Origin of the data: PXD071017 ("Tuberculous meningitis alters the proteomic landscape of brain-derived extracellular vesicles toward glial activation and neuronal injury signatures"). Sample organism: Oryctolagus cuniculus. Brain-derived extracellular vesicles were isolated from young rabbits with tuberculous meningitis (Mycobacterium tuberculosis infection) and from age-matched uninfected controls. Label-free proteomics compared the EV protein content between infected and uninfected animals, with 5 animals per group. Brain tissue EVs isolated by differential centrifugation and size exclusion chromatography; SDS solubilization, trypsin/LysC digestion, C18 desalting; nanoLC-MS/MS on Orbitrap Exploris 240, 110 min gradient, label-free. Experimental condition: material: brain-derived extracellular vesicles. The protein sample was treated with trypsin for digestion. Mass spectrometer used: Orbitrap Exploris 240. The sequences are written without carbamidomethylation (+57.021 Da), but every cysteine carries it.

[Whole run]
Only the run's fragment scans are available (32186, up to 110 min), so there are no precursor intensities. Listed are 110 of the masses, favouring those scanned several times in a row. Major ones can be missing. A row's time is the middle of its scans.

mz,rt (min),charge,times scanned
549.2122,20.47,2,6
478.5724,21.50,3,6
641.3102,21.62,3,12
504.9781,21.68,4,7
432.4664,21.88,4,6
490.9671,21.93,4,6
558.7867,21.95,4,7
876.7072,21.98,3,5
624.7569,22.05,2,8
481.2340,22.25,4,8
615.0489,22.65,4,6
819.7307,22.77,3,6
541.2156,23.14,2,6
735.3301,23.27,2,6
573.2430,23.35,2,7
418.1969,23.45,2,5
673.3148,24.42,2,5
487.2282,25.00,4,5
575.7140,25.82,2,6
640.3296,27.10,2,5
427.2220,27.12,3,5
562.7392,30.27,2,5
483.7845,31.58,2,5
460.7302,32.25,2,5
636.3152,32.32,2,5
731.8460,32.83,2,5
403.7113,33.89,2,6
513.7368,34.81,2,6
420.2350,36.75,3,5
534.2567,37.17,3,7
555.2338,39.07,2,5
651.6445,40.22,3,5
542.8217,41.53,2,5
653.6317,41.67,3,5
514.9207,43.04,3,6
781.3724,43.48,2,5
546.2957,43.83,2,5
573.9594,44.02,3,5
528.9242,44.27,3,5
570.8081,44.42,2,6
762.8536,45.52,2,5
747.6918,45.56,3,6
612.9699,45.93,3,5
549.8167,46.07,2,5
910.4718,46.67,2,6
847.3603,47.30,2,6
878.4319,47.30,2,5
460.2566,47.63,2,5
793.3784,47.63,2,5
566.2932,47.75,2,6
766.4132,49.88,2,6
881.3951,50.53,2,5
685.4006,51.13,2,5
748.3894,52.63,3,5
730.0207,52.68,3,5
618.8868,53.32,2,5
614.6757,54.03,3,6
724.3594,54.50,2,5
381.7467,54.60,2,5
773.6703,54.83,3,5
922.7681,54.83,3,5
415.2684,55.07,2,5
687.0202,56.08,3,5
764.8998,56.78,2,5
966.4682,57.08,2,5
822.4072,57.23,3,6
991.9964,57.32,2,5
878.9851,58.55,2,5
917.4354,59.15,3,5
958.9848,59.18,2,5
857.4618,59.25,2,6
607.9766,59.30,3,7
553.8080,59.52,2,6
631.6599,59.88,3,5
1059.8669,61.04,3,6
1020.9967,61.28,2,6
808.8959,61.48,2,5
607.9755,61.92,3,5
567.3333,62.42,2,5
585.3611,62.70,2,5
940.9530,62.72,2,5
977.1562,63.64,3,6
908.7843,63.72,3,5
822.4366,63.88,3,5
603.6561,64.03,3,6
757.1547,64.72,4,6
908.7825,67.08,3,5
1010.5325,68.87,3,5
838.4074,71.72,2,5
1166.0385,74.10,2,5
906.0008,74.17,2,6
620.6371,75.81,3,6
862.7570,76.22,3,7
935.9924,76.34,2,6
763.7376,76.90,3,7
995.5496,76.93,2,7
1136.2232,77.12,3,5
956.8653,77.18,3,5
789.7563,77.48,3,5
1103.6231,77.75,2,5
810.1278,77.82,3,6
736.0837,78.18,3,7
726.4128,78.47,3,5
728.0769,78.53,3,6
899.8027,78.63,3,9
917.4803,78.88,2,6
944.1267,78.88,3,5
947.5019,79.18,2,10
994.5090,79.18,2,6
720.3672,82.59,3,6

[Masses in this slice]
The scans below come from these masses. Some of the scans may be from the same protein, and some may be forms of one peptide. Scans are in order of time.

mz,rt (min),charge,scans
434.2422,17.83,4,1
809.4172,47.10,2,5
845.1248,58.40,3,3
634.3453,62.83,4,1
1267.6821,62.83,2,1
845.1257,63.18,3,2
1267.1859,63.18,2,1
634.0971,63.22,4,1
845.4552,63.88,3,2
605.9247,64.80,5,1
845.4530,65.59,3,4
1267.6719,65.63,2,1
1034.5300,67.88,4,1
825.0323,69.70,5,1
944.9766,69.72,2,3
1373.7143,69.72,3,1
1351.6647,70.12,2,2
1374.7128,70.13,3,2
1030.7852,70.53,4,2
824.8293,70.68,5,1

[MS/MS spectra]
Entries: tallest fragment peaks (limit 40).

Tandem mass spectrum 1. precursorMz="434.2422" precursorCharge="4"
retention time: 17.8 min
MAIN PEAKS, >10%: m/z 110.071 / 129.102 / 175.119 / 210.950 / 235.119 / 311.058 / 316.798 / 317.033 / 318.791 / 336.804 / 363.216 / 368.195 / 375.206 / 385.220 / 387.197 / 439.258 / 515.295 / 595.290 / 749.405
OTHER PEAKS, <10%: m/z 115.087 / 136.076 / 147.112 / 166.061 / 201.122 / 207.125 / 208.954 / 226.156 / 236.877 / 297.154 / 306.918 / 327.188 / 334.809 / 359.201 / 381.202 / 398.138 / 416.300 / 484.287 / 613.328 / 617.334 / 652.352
Putative peptide: KGQAVELMKPHKPDR - 99%
Source protein: Protein phosphatase 1E (PPM1E, G1TF35)
Labelled peaks: {"Imm-H": 110.071, "y1": 175.119, "int(PH-CO)": 207.125, "int(KP)": 226.156, "int(PH)": 235.119, "b3-NH3": 297.154, "int(KPH)": 363.216, "b4-NH3": 368.195, "y6 2+": 375.206, "b4": 385.220, "y3": 387.197, "y7 2+": 439.258, "b5": 484.287, "y4": 515.295, "b6": 613.328, "y5": 652.352, "y6": 749.405}

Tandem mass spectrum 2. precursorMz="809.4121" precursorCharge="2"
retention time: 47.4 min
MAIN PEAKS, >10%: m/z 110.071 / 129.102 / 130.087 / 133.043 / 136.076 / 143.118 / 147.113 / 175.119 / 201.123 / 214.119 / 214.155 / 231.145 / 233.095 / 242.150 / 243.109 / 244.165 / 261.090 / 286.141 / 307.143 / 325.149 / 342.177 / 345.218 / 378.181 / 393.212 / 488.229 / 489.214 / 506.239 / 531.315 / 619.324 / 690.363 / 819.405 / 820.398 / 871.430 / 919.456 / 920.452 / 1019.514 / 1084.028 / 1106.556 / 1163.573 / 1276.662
Putative peptide: VNQIGSVTEAIQACK - 90%
Source protein: phosphopyruvate hydratase (ENO2, G1SK04)
Labelled peaks: {"y1-H2O": 129.102, "y1-NH3": 130.087, "Imm-C(cam)": 133.043, "y1": 147.113, "int(VT)": 201.123, "b2": 214.119, "int(QI-CO)": 214.155, "int(QI)": 242.150, "int(NQ)": 243.109, "y2": 307.143, "b3-NH3": 325.149, "b3": 342.177, "y3": 378.181, "y4-H2O": 488.229, "y4-NH3": 489.214, "y4": 506.239, "y5": 619.324, "y6": 690.363, "y7": 819.405, "y8": 920.452, "y9": 1019.514, "y10": 1106.556, "y11": 1163.573, "y12": 1276.662}

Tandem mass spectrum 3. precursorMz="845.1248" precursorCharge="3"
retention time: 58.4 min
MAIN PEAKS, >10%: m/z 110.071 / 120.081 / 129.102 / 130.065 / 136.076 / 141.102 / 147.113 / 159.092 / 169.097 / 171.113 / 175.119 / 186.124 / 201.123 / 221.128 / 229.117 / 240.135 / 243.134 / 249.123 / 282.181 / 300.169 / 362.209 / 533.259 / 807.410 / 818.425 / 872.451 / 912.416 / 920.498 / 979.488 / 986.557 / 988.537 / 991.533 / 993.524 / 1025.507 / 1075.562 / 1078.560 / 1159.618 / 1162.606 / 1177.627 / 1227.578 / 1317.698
Putative peptide: AVGHINNTIAPALVSSGLSVVEQEK - 90%
Source protein: phosphopyruvate hydratase (ENO2, G1SK04)
Labelled peaks: {"Imm-H": 110.071, "y1-H2O": 129.102, "y1": 147.113, "b2": 171.113, "int(APA)": 240.135, "int(IAP)": 282.181, "y4": 533.259, "b8": 807.410, "y7": 818.425, "b9": 920.498, "y9": 988.537, "b10": 991.533, "y10": 1075.562, "b12": 1159.618, "y11": 1162.606}

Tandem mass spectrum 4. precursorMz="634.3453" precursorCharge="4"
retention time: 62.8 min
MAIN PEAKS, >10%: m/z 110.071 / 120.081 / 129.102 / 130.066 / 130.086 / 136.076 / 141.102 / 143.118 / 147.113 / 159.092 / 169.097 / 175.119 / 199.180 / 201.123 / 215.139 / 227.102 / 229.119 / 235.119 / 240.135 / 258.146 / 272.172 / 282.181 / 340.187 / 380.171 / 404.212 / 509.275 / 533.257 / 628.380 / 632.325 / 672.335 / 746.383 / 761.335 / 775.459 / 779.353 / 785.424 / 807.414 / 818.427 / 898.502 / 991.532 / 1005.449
Putative peptide: AVGHINNTIAPALVSSGLSVVEQEK isolated at M+1 - 90%
Source protein: phosphopyruvate hydratase (ENO2, G1SK04)
Labelled peaks: {"Imm-H": 110.071, "y1-H2O": 129.102, "y2-NH3 2+": 130.066, "y1-NH3": 130.086, "a2": 143.118, "y1": 147.113, "int(APA)": 240.135, "y2-H2O": 258.146, "int(IAP)": 282.181, "y3": 404.212, "y4": 533.257, "y5": 632.325, "b8": 807.414, "y7": 818.427, "b10": 991.532}

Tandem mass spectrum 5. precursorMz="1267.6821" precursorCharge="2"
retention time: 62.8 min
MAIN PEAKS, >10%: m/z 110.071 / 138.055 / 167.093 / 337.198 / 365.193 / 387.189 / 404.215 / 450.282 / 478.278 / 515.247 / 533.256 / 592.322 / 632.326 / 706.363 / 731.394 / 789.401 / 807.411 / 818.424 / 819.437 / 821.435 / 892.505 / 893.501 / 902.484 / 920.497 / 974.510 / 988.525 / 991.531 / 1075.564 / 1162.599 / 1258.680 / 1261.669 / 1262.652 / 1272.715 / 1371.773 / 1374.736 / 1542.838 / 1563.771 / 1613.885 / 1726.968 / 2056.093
Putative peptide: AVGHINNTIAPALVSSGLSVVEQEK isolated at M+1 - 99%
Source protein: phosphopyruvate hydratase (ENO2, G1SK04)
Labelled peaks: {"Imm-H": 110.071, "a4": 337.198, "b4": 365.193, "y3-NH3": 387.189, "y3": 404.215, "a5": 450.282, "b5": 478.278, "y4-H2O": 515.247, "y4": 533.256, "b6": 592.322, "y5": 632.326, "b7": 706.363, "y6": 731.394, "b8-H2O": 789.401, "b8": 807.411, "y7": 818.424, "a9": 892.505, "a9 M+1": 893.501, "b9-H2O": 902.484, "b9": 920.497, "b10-NH3": 974.510, "y9": 988.525, "b10": 991.531, "y10": 1075.564, "y11": 1162.599, "p-NH3 2+": 1258.680, "y12": 1261.669, "b13": 1272.715, "b14": 1371.773, "y15": 1542.838, "y16": 1613.885, "y17": 1726.968, "y20": 2056.093}

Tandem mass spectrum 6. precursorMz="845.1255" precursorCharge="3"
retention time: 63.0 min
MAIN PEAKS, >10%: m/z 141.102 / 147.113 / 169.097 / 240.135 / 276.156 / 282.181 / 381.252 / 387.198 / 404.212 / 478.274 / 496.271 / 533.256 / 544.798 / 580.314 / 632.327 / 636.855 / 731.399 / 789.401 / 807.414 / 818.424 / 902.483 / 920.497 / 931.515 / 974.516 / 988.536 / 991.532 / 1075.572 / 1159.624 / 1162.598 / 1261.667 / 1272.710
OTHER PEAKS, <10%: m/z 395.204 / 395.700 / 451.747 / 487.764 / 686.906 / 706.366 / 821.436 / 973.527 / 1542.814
Same precursor as scan 3, but 5 min later. Shared peaks include that scan's b10, b12, y1, y4, y7, y9, y10 and y11.
Putative peptide: AVGHINNTIAPALVSSGLSVVEQEK - 99%
Source protein: phosphopyruvate hydratase (ENO2, G1SK04)
Labelled peaks: {"int(AP-CO)": 141.102, "y1": 147.113, "int(AP)": 169.097, "int(APA)": 240.135, "y2": 276.156, "int(IAP)": 282.181, "int(PALV)": 381.252, "b8-H2O 2+": 395.204, "b8-NH3 2+": 395.700, "y3": 404.212, "b9-H2O 2+": 451.747, "b5": 478.274, "b10-NH3 2+": 487.764, "b10 2+": 496.271, "y4": 533.256, "b11 2+": 544.798, "b12 2+": 580.314, "y5": 632.327, "b13 2+": 636.855, "b7": 706.366, "y6": 731.399, "b8-H2O": 789.401, "b8": 807.414, "y7": 818.424, "b9-H2O": 902.483, "b9": 920.497, "y8": 931.515, "b10-H2O": 973.527, "b10-NH3": 974.516, "y9": 988.536, "b10": 991.532, "y10": 1075.572, "b12": 1159.624, "y11": 1162.598, "y12": 1261.667, "b13": 1272.710}

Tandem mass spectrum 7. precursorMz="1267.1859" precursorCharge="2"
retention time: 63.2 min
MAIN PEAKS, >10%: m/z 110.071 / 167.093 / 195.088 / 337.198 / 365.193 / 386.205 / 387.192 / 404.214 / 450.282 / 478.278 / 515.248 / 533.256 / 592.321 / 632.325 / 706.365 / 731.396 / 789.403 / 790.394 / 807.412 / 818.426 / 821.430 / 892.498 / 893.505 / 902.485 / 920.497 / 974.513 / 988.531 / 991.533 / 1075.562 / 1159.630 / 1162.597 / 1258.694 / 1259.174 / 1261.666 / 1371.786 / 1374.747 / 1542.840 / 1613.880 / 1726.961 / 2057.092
The same neutral mass as scan 6, in a different charge state and at about the same time. The peaks in common include scan 6's y4, y5, y6, y7, y9, y10, y11 and y12.
Putative peptide: AVGHINNTIAPALVSSGLSVVEQEK - 99%
Source protein: phosphopyruvate hydratase (ENO2, G1SK04)
Labelled peaks: {"Imm-H": 110.071, "int(GH-CO)": 167.093, "int(GH)": 195.088, "a4": 337.198, "b4": 365.193, "y3-H2O": 386.205, "y3-NH3": 387.192, "y3": 404.214, "a5": 450.282, "b5": 478.278, "y4-H2O": 515.248, "y4": 533.256, "b6": 592.321, "y5": 632.325, "b7": 706.365, "y6": 731.396, "b8-H2O": 789.403, "b8": 807.412, "y7": 818.426, "a9": 892.498, "b9-H2O": 902.485, "b9": 920.497, "b10-NH3": 974.513, "y9": 988.531, "b10": 991.533, "y10": 1075.562, "b12": 1159.630, "y11": 1162.597, "y12": 1261.666, "b14": 1371.786, "y13": 1374.747, "y15": 1542.840, "y16": 1613.880, "y17": 1726.961}

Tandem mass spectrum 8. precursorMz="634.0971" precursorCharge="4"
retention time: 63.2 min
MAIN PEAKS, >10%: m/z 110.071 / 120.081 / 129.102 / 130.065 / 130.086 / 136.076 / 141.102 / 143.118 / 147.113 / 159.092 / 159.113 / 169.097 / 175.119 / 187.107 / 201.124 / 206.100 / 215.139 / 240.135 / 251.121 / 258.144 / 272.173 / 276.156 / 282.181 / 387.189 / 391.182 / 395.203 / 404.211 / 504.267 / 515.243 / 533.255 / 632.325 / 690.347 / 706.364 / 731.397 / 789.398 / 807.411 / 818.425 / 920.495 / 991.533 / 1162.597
Same neutral mass as scan 7, at another charge and at about the same time. Recurring here: that scan's b9, b10, y3, y4, y5, y6, y7 and y11.
Putative peptide: AVGHINNTIAPALVSSGLSVVEQEK - 99%
Source protein: phosphopyruvate hydratase (ENO2, G1SK04)
Labelled peaks: {"Imm-H": 110.071, "y1-H2O": 129.102, "y1-NH3": 130.086, "int(AP-CO)": 141.102, "a2": 143.118, "y1": 147.113, "int(VS-CO)": 159.113, "int(AP)": 169.097, "int(VS)": 187.107, "int(LS)": 201.124, "int(TI)": 215.139, "int(APA)": 240.135, "y2-H2O": 258.144, "y2": 276.156, "int(IAP)": 282.181, "y3-NH3": 387.189, "b8-H2O 2+": 395.203, "y3": 404.211, "y4-H2O": 515.243, "y4": 533.255, "y5": 632.325, "b7": 706.364, "y6": 731.397, "b8-H2O": 789.398, "b8": 807.411, "y7": 818.425, "b9": 920.495, "b10": 991.533, "y11": 1162.597}

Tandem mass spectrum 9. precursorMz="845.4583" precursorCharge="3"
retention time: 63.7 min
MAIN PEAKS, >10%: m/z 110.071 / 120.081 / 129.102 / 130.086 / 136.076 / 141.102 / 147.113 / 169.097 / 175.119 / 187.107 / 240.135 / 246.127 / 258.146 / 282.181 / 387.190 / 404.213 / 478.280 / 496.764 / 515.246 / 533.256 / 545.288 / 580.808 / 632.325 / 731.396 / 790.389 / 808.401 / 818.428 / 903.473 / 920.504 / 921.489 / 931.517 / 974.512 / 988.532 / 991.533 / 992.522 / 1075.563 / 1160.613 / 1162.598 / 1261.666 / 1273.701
Relative to scan 8, the neutral mass is about 0.99 Da heavier. The peaks in common include that scan's y1, y3, y4, y5, y6, y7 and y11. Moved by the same mass: that scan's b8 to 808.401, b9 to 921.489, b10 to 992.522.
Putative peptide: AVGHINN(deam)TIAPALVSSGLSVVEQEK - 50%; AVGHIN(deam)NTIAPALVSSGLSVVEQEK - 45%
These differ only in where the modification sits.
Source protein: phosphopyruvate hydratase (ENO2, G1SK04)
Labelled peaks under the best match: {"Imm-H": 110.071, "y1-H2O": 129.102, "y1-NH3": 130.086, "int(AP-CO)": 141.102, "y1": 147.113, "int(AP)": 169.097, "int(VS)": 187.107, "int(APA)": 240.135, "y2-H2O": 258.146, "int(IAP)": 282.181, "y3-NH3": 387.190, "y3": 404.213, "b5": 478.280, "b10 2+": 496.764, "y4-H2O": 515.246, "y4": 533.256, "b11 2+": 545.288, "b12 2+": 580.808, "y5": 632.325, "y6": 731.396, "b8-H2O": 790.389, "b8": 808.401, "y7": 818.428, "b9-H2O": 903.473, "b9": 921.489, "y8": 931.517, "b10-H2O": 974.512, "y9": 988.532, "b10": 992.522, "y10": 1075.563, "b12": 1160.613, "y11": 1162.598, "y12": 1261.666, "b13": 1273.701}

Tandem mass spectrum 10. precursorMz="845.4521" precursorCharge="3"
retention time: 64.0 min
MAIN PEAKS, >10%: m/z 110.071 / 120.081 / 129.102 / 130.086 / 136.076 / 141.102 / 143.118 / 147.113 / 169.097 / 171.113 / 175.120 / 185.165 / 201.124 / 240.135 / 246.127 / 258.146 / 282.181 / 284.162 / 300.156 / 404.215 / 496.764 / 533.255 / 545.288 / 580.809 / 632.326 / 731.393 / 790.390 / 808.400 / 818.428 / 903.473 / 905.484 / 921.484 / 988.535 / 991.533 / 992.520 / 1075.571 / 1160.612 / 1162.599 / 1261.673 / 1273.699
Putative peptide: AVGHIN(deam)NTIAPALVSSGLSVVEQEK - 50%; AVGHINN(deam)TIAPALVSSGLSVVEQEK - 45%
These differ only in where the modification sits.
Source protein: phosphopyruvate hydratase (ENO2, G1SK04)
Labelled peaks under the best match: {"Imm-H": 110.071, "y1-H2O": 129.102, "y1-NH3": 130.086, "int(AP-CO)": 141.102, "a2": 143.118, "y1": 147.113, "int(AP)": 169.097, "b2": 171.113, "int(LS)": 201.124, "int(APA)": 240.135, "y2-H2O": 258.146, "int(IAP)": 282.181, "y3": 404.215, "b10 2+": 496.764, "y4": 533.255, "b11 2+": 545.288, "b12 2+": 580.809, "y5": 632.326, "y6": 731.393, "b8-H2O": 790.390, "b8": 808.400, "y7": 818.428, "b9-H2O": 903.473, "b9": 921.484, "y9": 988.535, "b10": 992.520, "y10": 1075.571, "b12": 1160.612, "y11": 1162.599, "y12": 1261.673, "b13": 1273.699}

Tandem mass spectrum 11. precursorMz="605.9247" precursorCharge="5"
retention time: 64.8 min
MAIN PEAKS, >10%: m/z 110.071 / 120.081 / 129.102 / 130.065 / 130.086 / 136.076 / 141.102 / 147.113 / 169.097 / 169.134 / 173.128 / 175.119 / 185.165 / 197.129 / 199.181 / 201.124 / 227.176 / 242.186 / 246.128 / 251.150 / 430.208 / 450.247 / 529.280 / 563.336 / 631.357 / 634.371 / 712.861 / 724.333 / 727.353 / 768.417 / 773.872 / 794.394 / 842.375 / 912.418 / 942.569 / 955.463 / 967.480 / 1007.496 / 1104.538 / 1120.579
Putative peptide: HIAQLAGNSDLILPVPAFNVIN(deam)GGSHAGNK - 90%
Source protein: phosphopyruvate hydratase (ENO2, G1SK04)
Labelled peaks: {"Imm-H": 110.071, "Imm-F": 120.081, "y1-H2O": 129.102, "y1-NH3": 130.086, "y1": 147.113, "b2": 251.150, "int(PAFN)": 430.208, "b4": 450.247, "int(PAFNV)": 529.280, "b5": 563.336, "b6": 634.371, "y8": 727.353, "y9": 842.375, "y10": 955.463, "b10": 1007.496, "b11": 1120.579}

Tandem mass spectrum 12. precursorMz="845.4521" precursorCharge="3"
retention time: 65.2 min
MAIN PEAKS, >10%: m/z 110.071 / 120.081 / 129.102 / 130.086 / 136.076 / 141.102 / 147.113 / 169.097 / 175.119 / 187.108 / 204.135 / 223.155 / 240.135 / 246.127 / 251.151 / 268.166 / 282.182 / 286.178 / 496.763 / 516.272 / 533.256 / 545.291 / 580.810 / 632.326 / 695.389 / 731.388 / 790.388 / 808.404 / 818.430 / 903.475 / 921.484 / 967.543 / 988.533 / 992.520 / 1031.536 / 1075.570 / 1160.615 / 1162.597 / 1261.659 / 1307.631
Relative to scan 8, the neutral mass is about 0.98 Da heavier. Recurring here: scan 8's y1, y4, y5, y6, y7 and y11. Shifted by that mass: that scan's b8 to 808.404, b9 to 921.484, b10 to 992.520.
Putative peptide: AVGHIN(deam)NTIAPALVSSGLSVVEQEK - 50%; AVGHINN(deam)TIAPALVSSGLSVVEQEK - 40%
These differ only in where the modification sits.
Source protein: phosphopyruvate hydratase (ENO2, G1SK04)
Labelled peaks under the best match: {"Imm-H": 110.071, "y1-H2O": 129.102, "y1-NH3": 130.086, "int(AP-CO)": 141.102, "y1": 147.113, "int(AP)": 169.097, "int(VS)": 187.108, "int(HI-CO)": 223.155, "int(APA)": 240.135, "int(HI)": 251.151, "int(TIA-H2O)": 268.166, "int(IAP)": 282.182, "int(TIA)": 286.178, "b10 2+": 496.763, "y4": 533.256, "b11 2+": 545.291, "b12 2+": 580.810, "y5": 632.326, "y6": 731.388, "b8-H2O": 790.388, "b8": 808.404, "y7": 818.430, "b9-H2O": 903.475, "b9": 921.484, "y9": 988.533, "b10": 992.520, "y10": 1075.570, "b12": 1160.615, "y11": 1162.597, "y12": 1261.659}

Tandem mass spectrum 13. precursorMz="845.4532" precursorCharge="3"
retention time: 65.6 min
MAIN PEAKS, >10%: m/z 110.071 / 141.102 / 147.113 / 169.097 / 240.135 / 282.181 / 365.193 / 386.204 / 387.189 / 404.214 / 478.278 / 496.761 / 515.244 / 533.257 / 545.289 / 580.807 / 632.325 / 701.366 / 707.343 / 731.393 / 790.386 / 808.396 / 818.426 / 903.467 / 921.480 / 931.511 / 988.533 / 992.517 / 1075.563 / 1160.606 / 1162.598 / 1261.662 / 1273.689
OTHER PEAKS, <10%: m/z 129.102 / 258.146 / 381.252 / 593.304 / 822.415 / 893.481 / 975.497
Compared with scan 8, this peptide measures about 0.98 Da heavier. Shared peaks include scan 8's y1, y3, y4, y5, y6, y7 and y11. Shifted by that mass: that scan's b7 to 707.343, b8 to 808.396, b9 to 921.480, b10 to 992.517.
Putative peptide: AVGHIN(deam)NTIAPALVSSGLSVVEQEK - 90%; AVGHINN(deam)TIAPALVSSGLSVVEQEK - 10%
These differ only in where the modification sits.
Source protein: phosphopyruvate hydratase (ENO2, G1SK04)
Labelled peaks under the best match: {"Imm-H": 110.071, "y1-H2O": 129.102, "int(AP-CO)": 141.102, "y1": 147.113, "int(AP)": 169.097, "int(APA)": 240.135, "y2-H2O": 258.146, "int(IAP)": 282.181, "b4": 365.193, "int(PALV)": 381.252, "y3-H2O": 386.204, "y3-NH3": 387.189, "y3": 404.214, "b5": 478.278, "b10 2+": 496.761, "y4-H2O": 515.244, "y4": 533.257, "b11 2+": 545.289, "b12 2+": 580.807, "b6": 593.304, "y5": 632.325, "b7": 707.343, "y6": 731.393, "b8-H2O": 790.386, "b8": 808.396, "y7": 818.426, "b19-H2O 2+": 893.481, "b9-H2O": 903.467, "b9": 921.480, "y8": 931.511, "b10-NH3": 975.497, "y9": 988.533, "b10": 992.517, "y10": 1075.563, "b12": 1160.606, "y11": 1162.598, "y12": 1261.662, "b13": 1273.689}

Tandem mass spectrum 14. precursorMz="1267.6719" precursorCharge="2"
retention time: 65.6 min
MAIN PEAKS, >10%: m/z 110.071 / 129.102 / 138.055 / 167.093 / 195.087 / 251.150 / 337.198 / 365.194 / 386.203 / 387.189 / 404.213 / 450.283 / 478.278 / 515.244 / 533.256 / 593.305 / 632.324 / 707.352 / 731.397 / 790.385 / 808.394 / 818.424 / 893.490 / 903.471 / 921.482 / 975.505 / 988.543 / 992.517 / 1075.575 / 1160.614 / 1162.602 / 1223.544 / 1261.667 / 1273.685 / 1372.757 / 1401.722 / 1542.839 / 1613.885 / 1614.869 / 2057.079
The same neutral mass as scan 13, in a different charge state and at about the same time. Recurring here: scan 13's y4, y5, y6, y7, y9, y10, y11 and y12.
Putative peptide: AVGHIN(deam)NTIAPALVSSGLSVVEQEK - 95%; AVGHINN(deam)TIAPALVSSGLSVVEQEK - 5%
These differ only in where the modification sits.
Source protein: phosphopyruvate hydratase (ENO2, G1SK04)
Labelled peaks under the best match: {"Imm-H": 110.071, "y1-H2O": 129.102, "int(GH-CO)": 167.093, "int(GH)": 195.087, "int(HI)": 251.150, "a4": 337.198, "b4": 365.194, "y3-H2O": 386.203, "y3-NH3": 387.189, "y3": 404.213, "a5": 450.283, "b5": 478.278, "y4-H2O": 515.244, "y4": 533.256, "b6": 593.305, "y5": 632.324, "b7": 707.352, "y6": 731.397, "b8-H2O": 790.385, "b8": 808.394, "y7": 818.424, "b19-H2O 2+": 893.490, "b9-H2O": 903.471, "b9": 921.482, "b10-NH3": 975.505, "y9": 988.543, "b10": 992.517, "y10": 1075.575, "b12": 1160.614, "y11": 1162.602, "y12": 1261.667, "b13": 1273.685, "b14": 1372.757, "y15": 1542.839, "y16": 1613.885, "y20": 2057.079}

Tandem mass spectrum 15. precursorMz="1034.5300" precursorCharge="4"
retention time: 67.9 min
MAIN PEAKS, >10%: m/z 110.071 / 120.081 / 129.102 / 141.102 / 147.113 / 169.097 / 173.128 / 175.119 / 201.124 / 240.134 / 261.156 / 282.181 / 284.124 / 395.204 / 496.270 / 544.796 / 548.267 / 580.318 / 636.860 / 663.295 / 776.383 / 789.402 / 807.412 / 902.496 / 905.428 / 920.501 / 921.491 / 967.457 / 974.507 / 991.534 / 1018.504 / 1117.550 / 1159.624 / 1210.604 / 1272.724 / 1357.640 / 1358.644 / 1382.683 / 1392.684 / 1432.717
Relative to scan 8, this peptide measures about 1601.73 Da heavier. The peaks in common include that scan's b8, b9, b10 and y1.
Putative peptide: AVGHINNTIAPALVSSGLSVVEQEKLDNLM(ox)LELDGTENK - 90%
Source protein: phosphopyruvate hydratase (ENO2, G1SK04)
Labelled peaks: {"Imm-H": 110.071, "y1-H2O": 129.102, "int(AP-CO)": 141.102, "y1": 147.113, "int(AP)": 169.097, "int(LS-CO)": 173.128, "int(LS)": 201.124, "int(APA)": 240.134, "y2": 261.156, "int(IAP)": 282.181, "b8-H2O 2+": 395.204, "b10 2+": 496.270, "b11 2+": 544.796, "y5": 548.267, "b12 2+": 580.318, "b13 2+": 636.860, "y6": 663.295, "y7": 776.383, "b8-H2O": 789.402, "b8": 807.412, "b9-H2O": 902.496, "y8": 905.428, "b9": 920.501, "b10-NH3": 974.507, "b10": 991.534, "y9": 1018.504, "y19 2+": 1117.550, "b12": 1159.624, "y21 2+": 1210.604, "b13": 1272.724, "y25 2+": 1382.683, "y12": 1392.684}

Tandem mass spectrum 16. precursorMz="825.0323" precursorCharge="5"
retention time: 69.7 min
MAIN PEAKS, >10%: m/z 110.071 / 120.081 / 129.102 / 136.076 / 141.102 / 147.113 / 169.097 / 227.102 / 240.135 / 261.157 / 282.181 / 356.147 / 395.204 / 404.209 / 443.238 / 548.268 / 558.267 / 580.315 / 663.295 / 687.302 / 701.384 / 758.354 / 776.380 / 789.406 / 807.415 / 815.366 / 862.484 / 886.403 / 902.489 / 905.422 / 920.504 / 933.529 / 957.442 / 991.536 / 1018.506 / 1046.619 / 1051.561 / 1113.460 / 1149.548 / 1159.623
Putative peptide: AVGHINNTIAPALVSSGLSVVEQEKLDNLMLELDGTENK isolated at M+2 - 80%; AVGHINNTIAPALVSSGLSVVEQEKLDN(deam)LMLELDGTENK isolated at M+1 - 10%
A deamidated peptide is hard to tell from a heavier isotope of the unmodified one.
Source protein: phosphopyruvate hydratase (ENO2, G1SK04)
Labelled peaks under the best match: {"Imm-H": 110.071, "y1-H2O": 129.102, "int(AP-CO)": 141.102, "y1": 147.113, "int(AP)": 169.097, "int(APA)": 240.135, "y2": 261.157, "int(IAP)": 282.181, "b8-H2O 2+": 395.204, "b8 2+": 404.209, "y5": 548.268, "b12 2+": 580.315, "y6": 663.295, "y7": 776.380, "b8-H2O": 789.406, "b8": 807.415, "b9-H2O": 902.489, "y8": 905.422, "b9": 920.504, "b10": 991.536, "y9": 1018.506, "y10": 1149.548, "b12": 1159.623}

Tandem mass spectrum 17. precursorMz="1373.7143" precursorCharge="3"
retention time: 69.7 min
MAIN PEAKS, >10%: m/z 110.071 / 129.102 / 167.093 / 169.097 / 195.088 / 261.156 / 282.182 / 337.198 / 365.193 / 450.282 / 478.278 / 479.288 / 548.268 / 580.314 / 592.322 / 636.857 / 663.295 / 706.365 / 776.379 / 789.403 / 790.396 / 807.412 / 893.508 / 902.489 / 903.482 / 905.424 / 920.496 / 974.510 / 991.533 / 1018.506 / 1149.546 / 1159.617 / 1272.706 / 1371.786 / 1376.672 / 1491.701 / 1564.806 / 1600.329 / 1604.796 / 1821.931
Relative to scan 15, the neutral mass is about 15.97 Da lighter. Shared peaks include that scan's b13, b13 2+, y2, y5, y6, y7, y8 and y9.
Putative peptide: AVGHINNTIAPALVSSGLSVVEQEKLDNLMLELDGTENK - 99%
Source protein: phosphopyruvate hydratase (ENO2, G1SK04)
Labelled peaks: {"Imm-H": 110.071, "y1-H2O": 129.102, "int(GH-CO)": 167.093, "int(AP)": 169.097, "int(GH)": 195.088, "y2": 261.156, "int(IAP)": 282.182, "a4": 337.198, "b4": 365.193, "a5": 450.282, "b5": 478.278, "y5": 548.268, "b12 2+": 580.314, "b6": 592.322, "b13 2+": 636.857, "y6": 663.295, "b7": 706.365, "y7": 776.379, "b8-H2O": 789.403, "b8": 807.412, "b9-H2O": 902.489, "y8": 905.424, "b9": 920.496, "b10-NH3": 974.510, "b10": 991.533, "y9": 1018.506, "y10": 1149.546, "b12": 1159.617, "b13": 1272.706, "b14": 1371.786, "y12": 1376.672, "y13": 1491.701, "y29 2+": 1564.806, "y30 2+": 1600.329, "y14": 1604.796}

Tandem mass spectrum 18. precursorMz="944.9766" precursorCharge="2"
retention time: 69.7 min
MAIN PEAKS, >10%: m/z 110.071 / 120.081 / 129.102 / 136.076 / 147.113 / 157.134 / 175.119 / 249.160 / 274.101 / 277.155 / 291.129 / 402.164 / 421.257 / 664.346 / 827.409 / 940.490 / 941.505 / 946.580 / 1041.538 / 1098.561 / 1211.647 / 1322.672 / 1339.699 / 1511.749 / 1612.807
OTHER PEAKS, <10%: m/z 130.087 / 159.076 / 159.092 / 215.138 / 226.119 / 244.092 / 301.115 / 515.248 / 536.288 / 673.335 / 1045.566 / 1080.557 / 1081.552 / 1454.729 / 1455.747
Putative peptide: YITGDQLGTLYQDFVR - 99%
Source protein: phosphopyruvate hydratase (ENO2, G1SK04)
Labelled peaks: {"Imm-F": 120.081, "Imm-Y": 136.076, "int(TG)": 159.076, "y1": 175.119, "int(IT)": 215.138, "int(DQ)": 244.092, "a2": 249.160, "b2": 277.155, "int(GDQ)": 301.115, "int(TGDQ)": 402.164, "y3": 421.257, "y4": 536.288, "y5": 664.346, "y6": 827.409, "y7": 940.490, "y8": 1041.538, "y9-H2O": 1080.557, "y9-H2O M+1": 1081.552, "y9": 1098.561, "y10": 1211.647, "y11-NH3": 1322.672, "y11": 1339.699, "y12": 1454.729, "y13": 1511.749, "y14": 1612.807}

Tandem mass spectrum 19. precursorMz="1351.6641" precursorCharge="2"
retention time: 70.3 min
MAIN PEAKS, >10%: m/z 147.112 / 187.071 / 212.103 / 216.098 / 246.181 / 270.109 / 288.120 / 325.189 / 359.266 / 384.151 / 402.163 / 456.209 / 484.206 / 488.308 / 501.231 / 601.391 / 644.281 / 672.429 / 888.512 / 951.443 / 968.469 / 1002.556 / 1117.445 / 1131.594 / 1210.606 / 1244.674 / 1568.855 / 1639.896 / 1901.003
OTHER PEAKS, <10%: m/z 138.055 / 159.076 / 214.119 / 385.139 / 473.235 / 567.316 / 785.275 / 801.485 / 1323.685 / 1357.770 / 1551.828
Putative peptide: DATNVGDEGGFAPNILENSEALELVK - 99%
Source protein: phosphopyruvate hydratase (ENO2, G1SK04)
Labelled peaks: {"y1": 147.112, "a2": 159.076, "b2": 187.071, "int(PN)": 212.103, "int(NV)": 214.119, "int(TN)": 216.098, "y2": 246.181, "b3-H2O": 270.109, "b3": 288.120, "int(PNI)": 325.189, "y3": 359.266, "b4-H2O": 384.151, "b4-NH3": 385.139, "b4": 402.163, "a5": 473.235, "b5-NH3": 484.206, "y4": 488.308, "b5": 501.231, "int(PNILE)": 567.316, "y5": 601.391, "y6": 672.429, "y8": 888.512, "y9": 1002.556, "b12-NH3": 1117.445, "y10": 1131.594, "y11": 1244.674, "y12": 1357.770, "y14-NH3": 1551.828, "y14": 1568.855, "y15": 1639.896, "y18": 1901.003}

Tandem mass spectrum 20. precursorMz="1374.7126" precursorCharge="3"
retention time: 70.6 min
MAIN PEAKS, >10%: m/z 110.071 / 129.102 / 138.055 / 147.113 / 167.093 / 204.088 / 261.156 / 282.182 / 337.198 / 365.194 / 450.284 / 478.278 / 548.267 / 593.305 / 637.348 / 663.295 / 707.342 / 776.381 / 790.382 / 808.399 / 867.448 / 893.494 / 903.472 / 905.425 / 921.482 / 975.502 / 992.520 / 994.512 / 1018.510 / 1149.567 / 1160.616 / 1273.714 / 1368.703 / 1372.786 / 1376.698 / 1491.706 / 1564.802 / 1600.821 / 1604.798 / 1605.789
Putative peptide: AVGHIN(deam)NTIAPALVSSGLSVVEQEKLDNLMLELDGTENK isolated at M+2 - 85%
Source protein: phosphopyruvate hydratase (ENO2, G1SK04)
Labelled peaks: {"Imm-H": 110.071, "y1-H2O": 129.102, "y1": 147.113, "y2": 261.156, "int(IAP)": 282.182, "a4": 337.198, "b4": 365.194, "a5": 450.284, "b5": 478.278, "y5": 548.267, "b6": 593.305, "b13 2+": 637.348, "y6": 663.295, "b7": 707.342, "y7": 776.381, "b8-H2O": 790.382, "b8": 808.399, "b19-H2O 2+": 893.494, "b9-H2O": 903.472, "y8": 905.425, "b9": 921.482, "b10-NH3": 975.502, "b10": 992.520, "y9": 1018.510, "y10": 1149.567, "b12": 1160.616, "b13": 1273.714, "y12": 1376.698, "y13": 1491.706, "y29 2+": 1564.802, "y14": 1604.798, "y14 M+1": 1605.789}

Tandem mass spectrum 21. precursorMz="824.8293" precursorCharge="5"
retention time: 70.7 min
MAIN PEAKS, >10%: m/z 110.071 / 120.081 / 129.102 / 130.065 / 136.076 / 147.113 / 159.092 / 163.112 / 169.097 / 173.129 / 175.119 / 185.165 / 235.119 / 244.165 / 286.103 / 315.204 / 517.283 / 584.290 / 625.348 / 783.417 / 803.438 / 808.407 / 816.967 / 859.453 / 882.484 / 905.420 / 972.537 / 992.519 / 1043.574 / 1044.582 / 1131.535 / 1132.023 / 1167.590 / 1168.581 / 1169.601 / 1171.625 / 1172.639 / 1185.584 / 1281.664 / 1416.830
Putative peptide: AVGHIN(deam)NTIAPALVSSGLSVVEQEKLDNLMLELDGTENK - 30%; AVGHINN(deam)TIAPALVSSGLSVVEQEKLDNLMLELDGTENK - 25%
These differ only in where the modification sits.
Source protein: phosphopyruvate hydratase (ENO2, G1SK04), if the peptide is right
Labelled peaks under the best match: {"Imm-H": 110.071, "y1-H2O": 129.102, "y1": 147.113, "b8": 808.407, "y8": 905.420, "b10": 992.519, "y10-H2O": 1131.535}

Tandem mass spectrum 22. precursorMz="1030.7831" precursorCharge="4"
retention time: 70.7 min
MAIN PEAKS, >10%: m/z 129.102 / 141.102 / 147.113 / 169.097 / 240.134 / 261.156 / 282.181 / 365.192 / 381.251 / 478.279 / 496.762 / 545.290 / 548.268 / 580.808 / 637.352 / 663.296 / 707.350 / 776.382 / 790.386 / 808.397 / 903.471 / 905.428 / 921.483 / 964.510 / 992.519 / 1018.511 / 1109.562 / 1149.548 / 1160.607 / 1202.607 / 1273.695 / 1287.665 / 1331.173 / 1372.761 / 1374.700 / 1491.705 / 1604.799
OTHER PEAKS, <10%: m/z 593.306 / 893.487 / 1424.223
Against scan 17, this peptide measures about 0.98 Da heavier. Shared peaks include that scan's y5, y6, y7, y8, y9, y10, y13 and y14. Shifted by that mass: scan 17's b6 to 593.306, b7 to 707.350, b8 to 808.397, b9 to 921.483, b10 to 992.519.
Putative peptide: AVGHIN(deam)NTIAPALVSSGLSVVEQEKLDNLMLELDGTENK - 90%; AVGHINN(deam)TIAPALVSSGLSVVEQEKLDNLMLELDGTENK - 5%
These differ only in where the modification sits.
Source protein: phosphopyruvate hydratase (ENO2, G1SK04)
Labelled peaks under the best match: {"y1-H2O": 129.102, "int(AP-CO)": 141.102, "y1": 147.113, "int(AP)": 169.097, "int(APA)": 240.134, "y2": 261.156, "int(IAP)": 282.181, "b4": 365.192, "int(PALV)": 381.251, "b5": 478.279, "b10 2+": 496.762, "b11 2+": 545.290, "y5": 548.268, "b12 2+": 580.808, "b6": 593.306, "b13 2+": 637.352, "y6": 663.296, "b7": 707.350, "y7": 776.382, "b8-H2O": 790.386, "b8": 808.397, "b19-H2O 2+": 893.487, "b9-H2O": 903.471, "y8": 905.428, "b9": 921.483, "b10": 992.519, "y9": 1018.511, "y19 2+": 1109.562, "y10": 1149.548, "b12": 1160.607, "y21 2+": 1202.607, "b13": 1273.695, "y23 2+": 1287.665, "y24 2+": 1331.173, "b14": 1372.761, "y25 2+": 1374.700, "y26 2+": 1424.223, "y13": 1491.705, "y14": 1604.799}

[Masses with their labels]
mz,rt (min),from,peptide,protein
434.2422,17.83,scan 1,KGQAVELMKPHKPDR,PPM1E
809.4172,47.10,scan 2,VNQIGSVTEAIQACK,ENO2
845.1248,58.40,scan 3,AVGHINNTIAPALVSSGLSVVEQEK,ENO2
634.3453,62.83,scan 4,AVGHINNTIAPALVSSGLSVVEQEK isolated at M+1,ENO2
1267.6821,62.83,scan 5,AVGHINNTIAPALVSSGLSVVEQEK isolated at M+1,ENO2
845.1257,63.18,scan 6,AVGHINNTIAPALVSSGLSVVEQEK,ENO2
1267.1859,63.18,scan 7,AVGHINNTIAPALVSSGLSVVEQEK,ENO2
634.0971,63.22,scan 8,AVGHINNTIAPALVSSGLSVVEQEK,ENO2
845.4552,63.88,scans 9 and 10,AVGHINN(deam)TIAPALVSSGLSVVEQEK (site uncertain),ENO2
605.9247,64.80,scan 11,HIAQLAGNSDLILPVPAFNVIN(deam)GGSHAGNK,ENO2
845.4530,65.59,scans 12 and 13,AVGHIN(deam)NTIAPALVSSGLSVVEQEK (site uncertain),ENO2
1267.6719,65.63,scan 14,AVGHIN(deam)NTIAPALVSSGLSVVEQEK (site uncertain),ENO2
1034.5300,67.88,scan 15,AVGHINNTIAPALVSSGLSVVEQEKLDNLM(ox)LELDGTENK,ENO2
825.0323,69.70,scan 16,AVGHINNTIAPALVSSGLSVVEQEKLDNLMLELDGTENK isolated at M+2 (uncertain),ENO2
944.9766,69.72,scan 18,YITGDQLGTLYQDFVR,ENO2
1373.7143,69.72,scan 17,AVGHINNTIAPALVSSGLSVVEQEKLDNLMLELDGTENK,ENO2
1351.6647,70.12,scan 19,DATNVGDEGGFAPNILENSEALELVK,ENO2
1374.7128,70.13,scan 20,AVGHIN(deam)NTIAPALVSSGLSVVEQEKLDNLMLELDGTENK isolated at M+2,ENO2
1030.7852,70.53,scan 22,AVGHIN(deam)NTIAPALVSSGLSVVEQEKLDNLMLELDGTENK (site uncertain),ENO2
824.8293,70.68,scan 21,AVGHIN(deam)NTIAPALVSSGLSVVEQEKLDNLMLELDGTENK (only a guess),"ENO2, if the peptide is right"

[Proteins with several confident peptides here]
- Scans 2, 3, 4, 5, 6, 7, 8, 9, 10, 11, 12, 13, 14, 15, 16, 17, 18, 19, 20 and 22: 6 peptides of phosphopyruvate hydratase (ENO2, G1SK04). These scans cover residues 65-103, 133-162, 203-228, 270-285 and 344-358 of its 434 residues. Scan 21 may belong here too.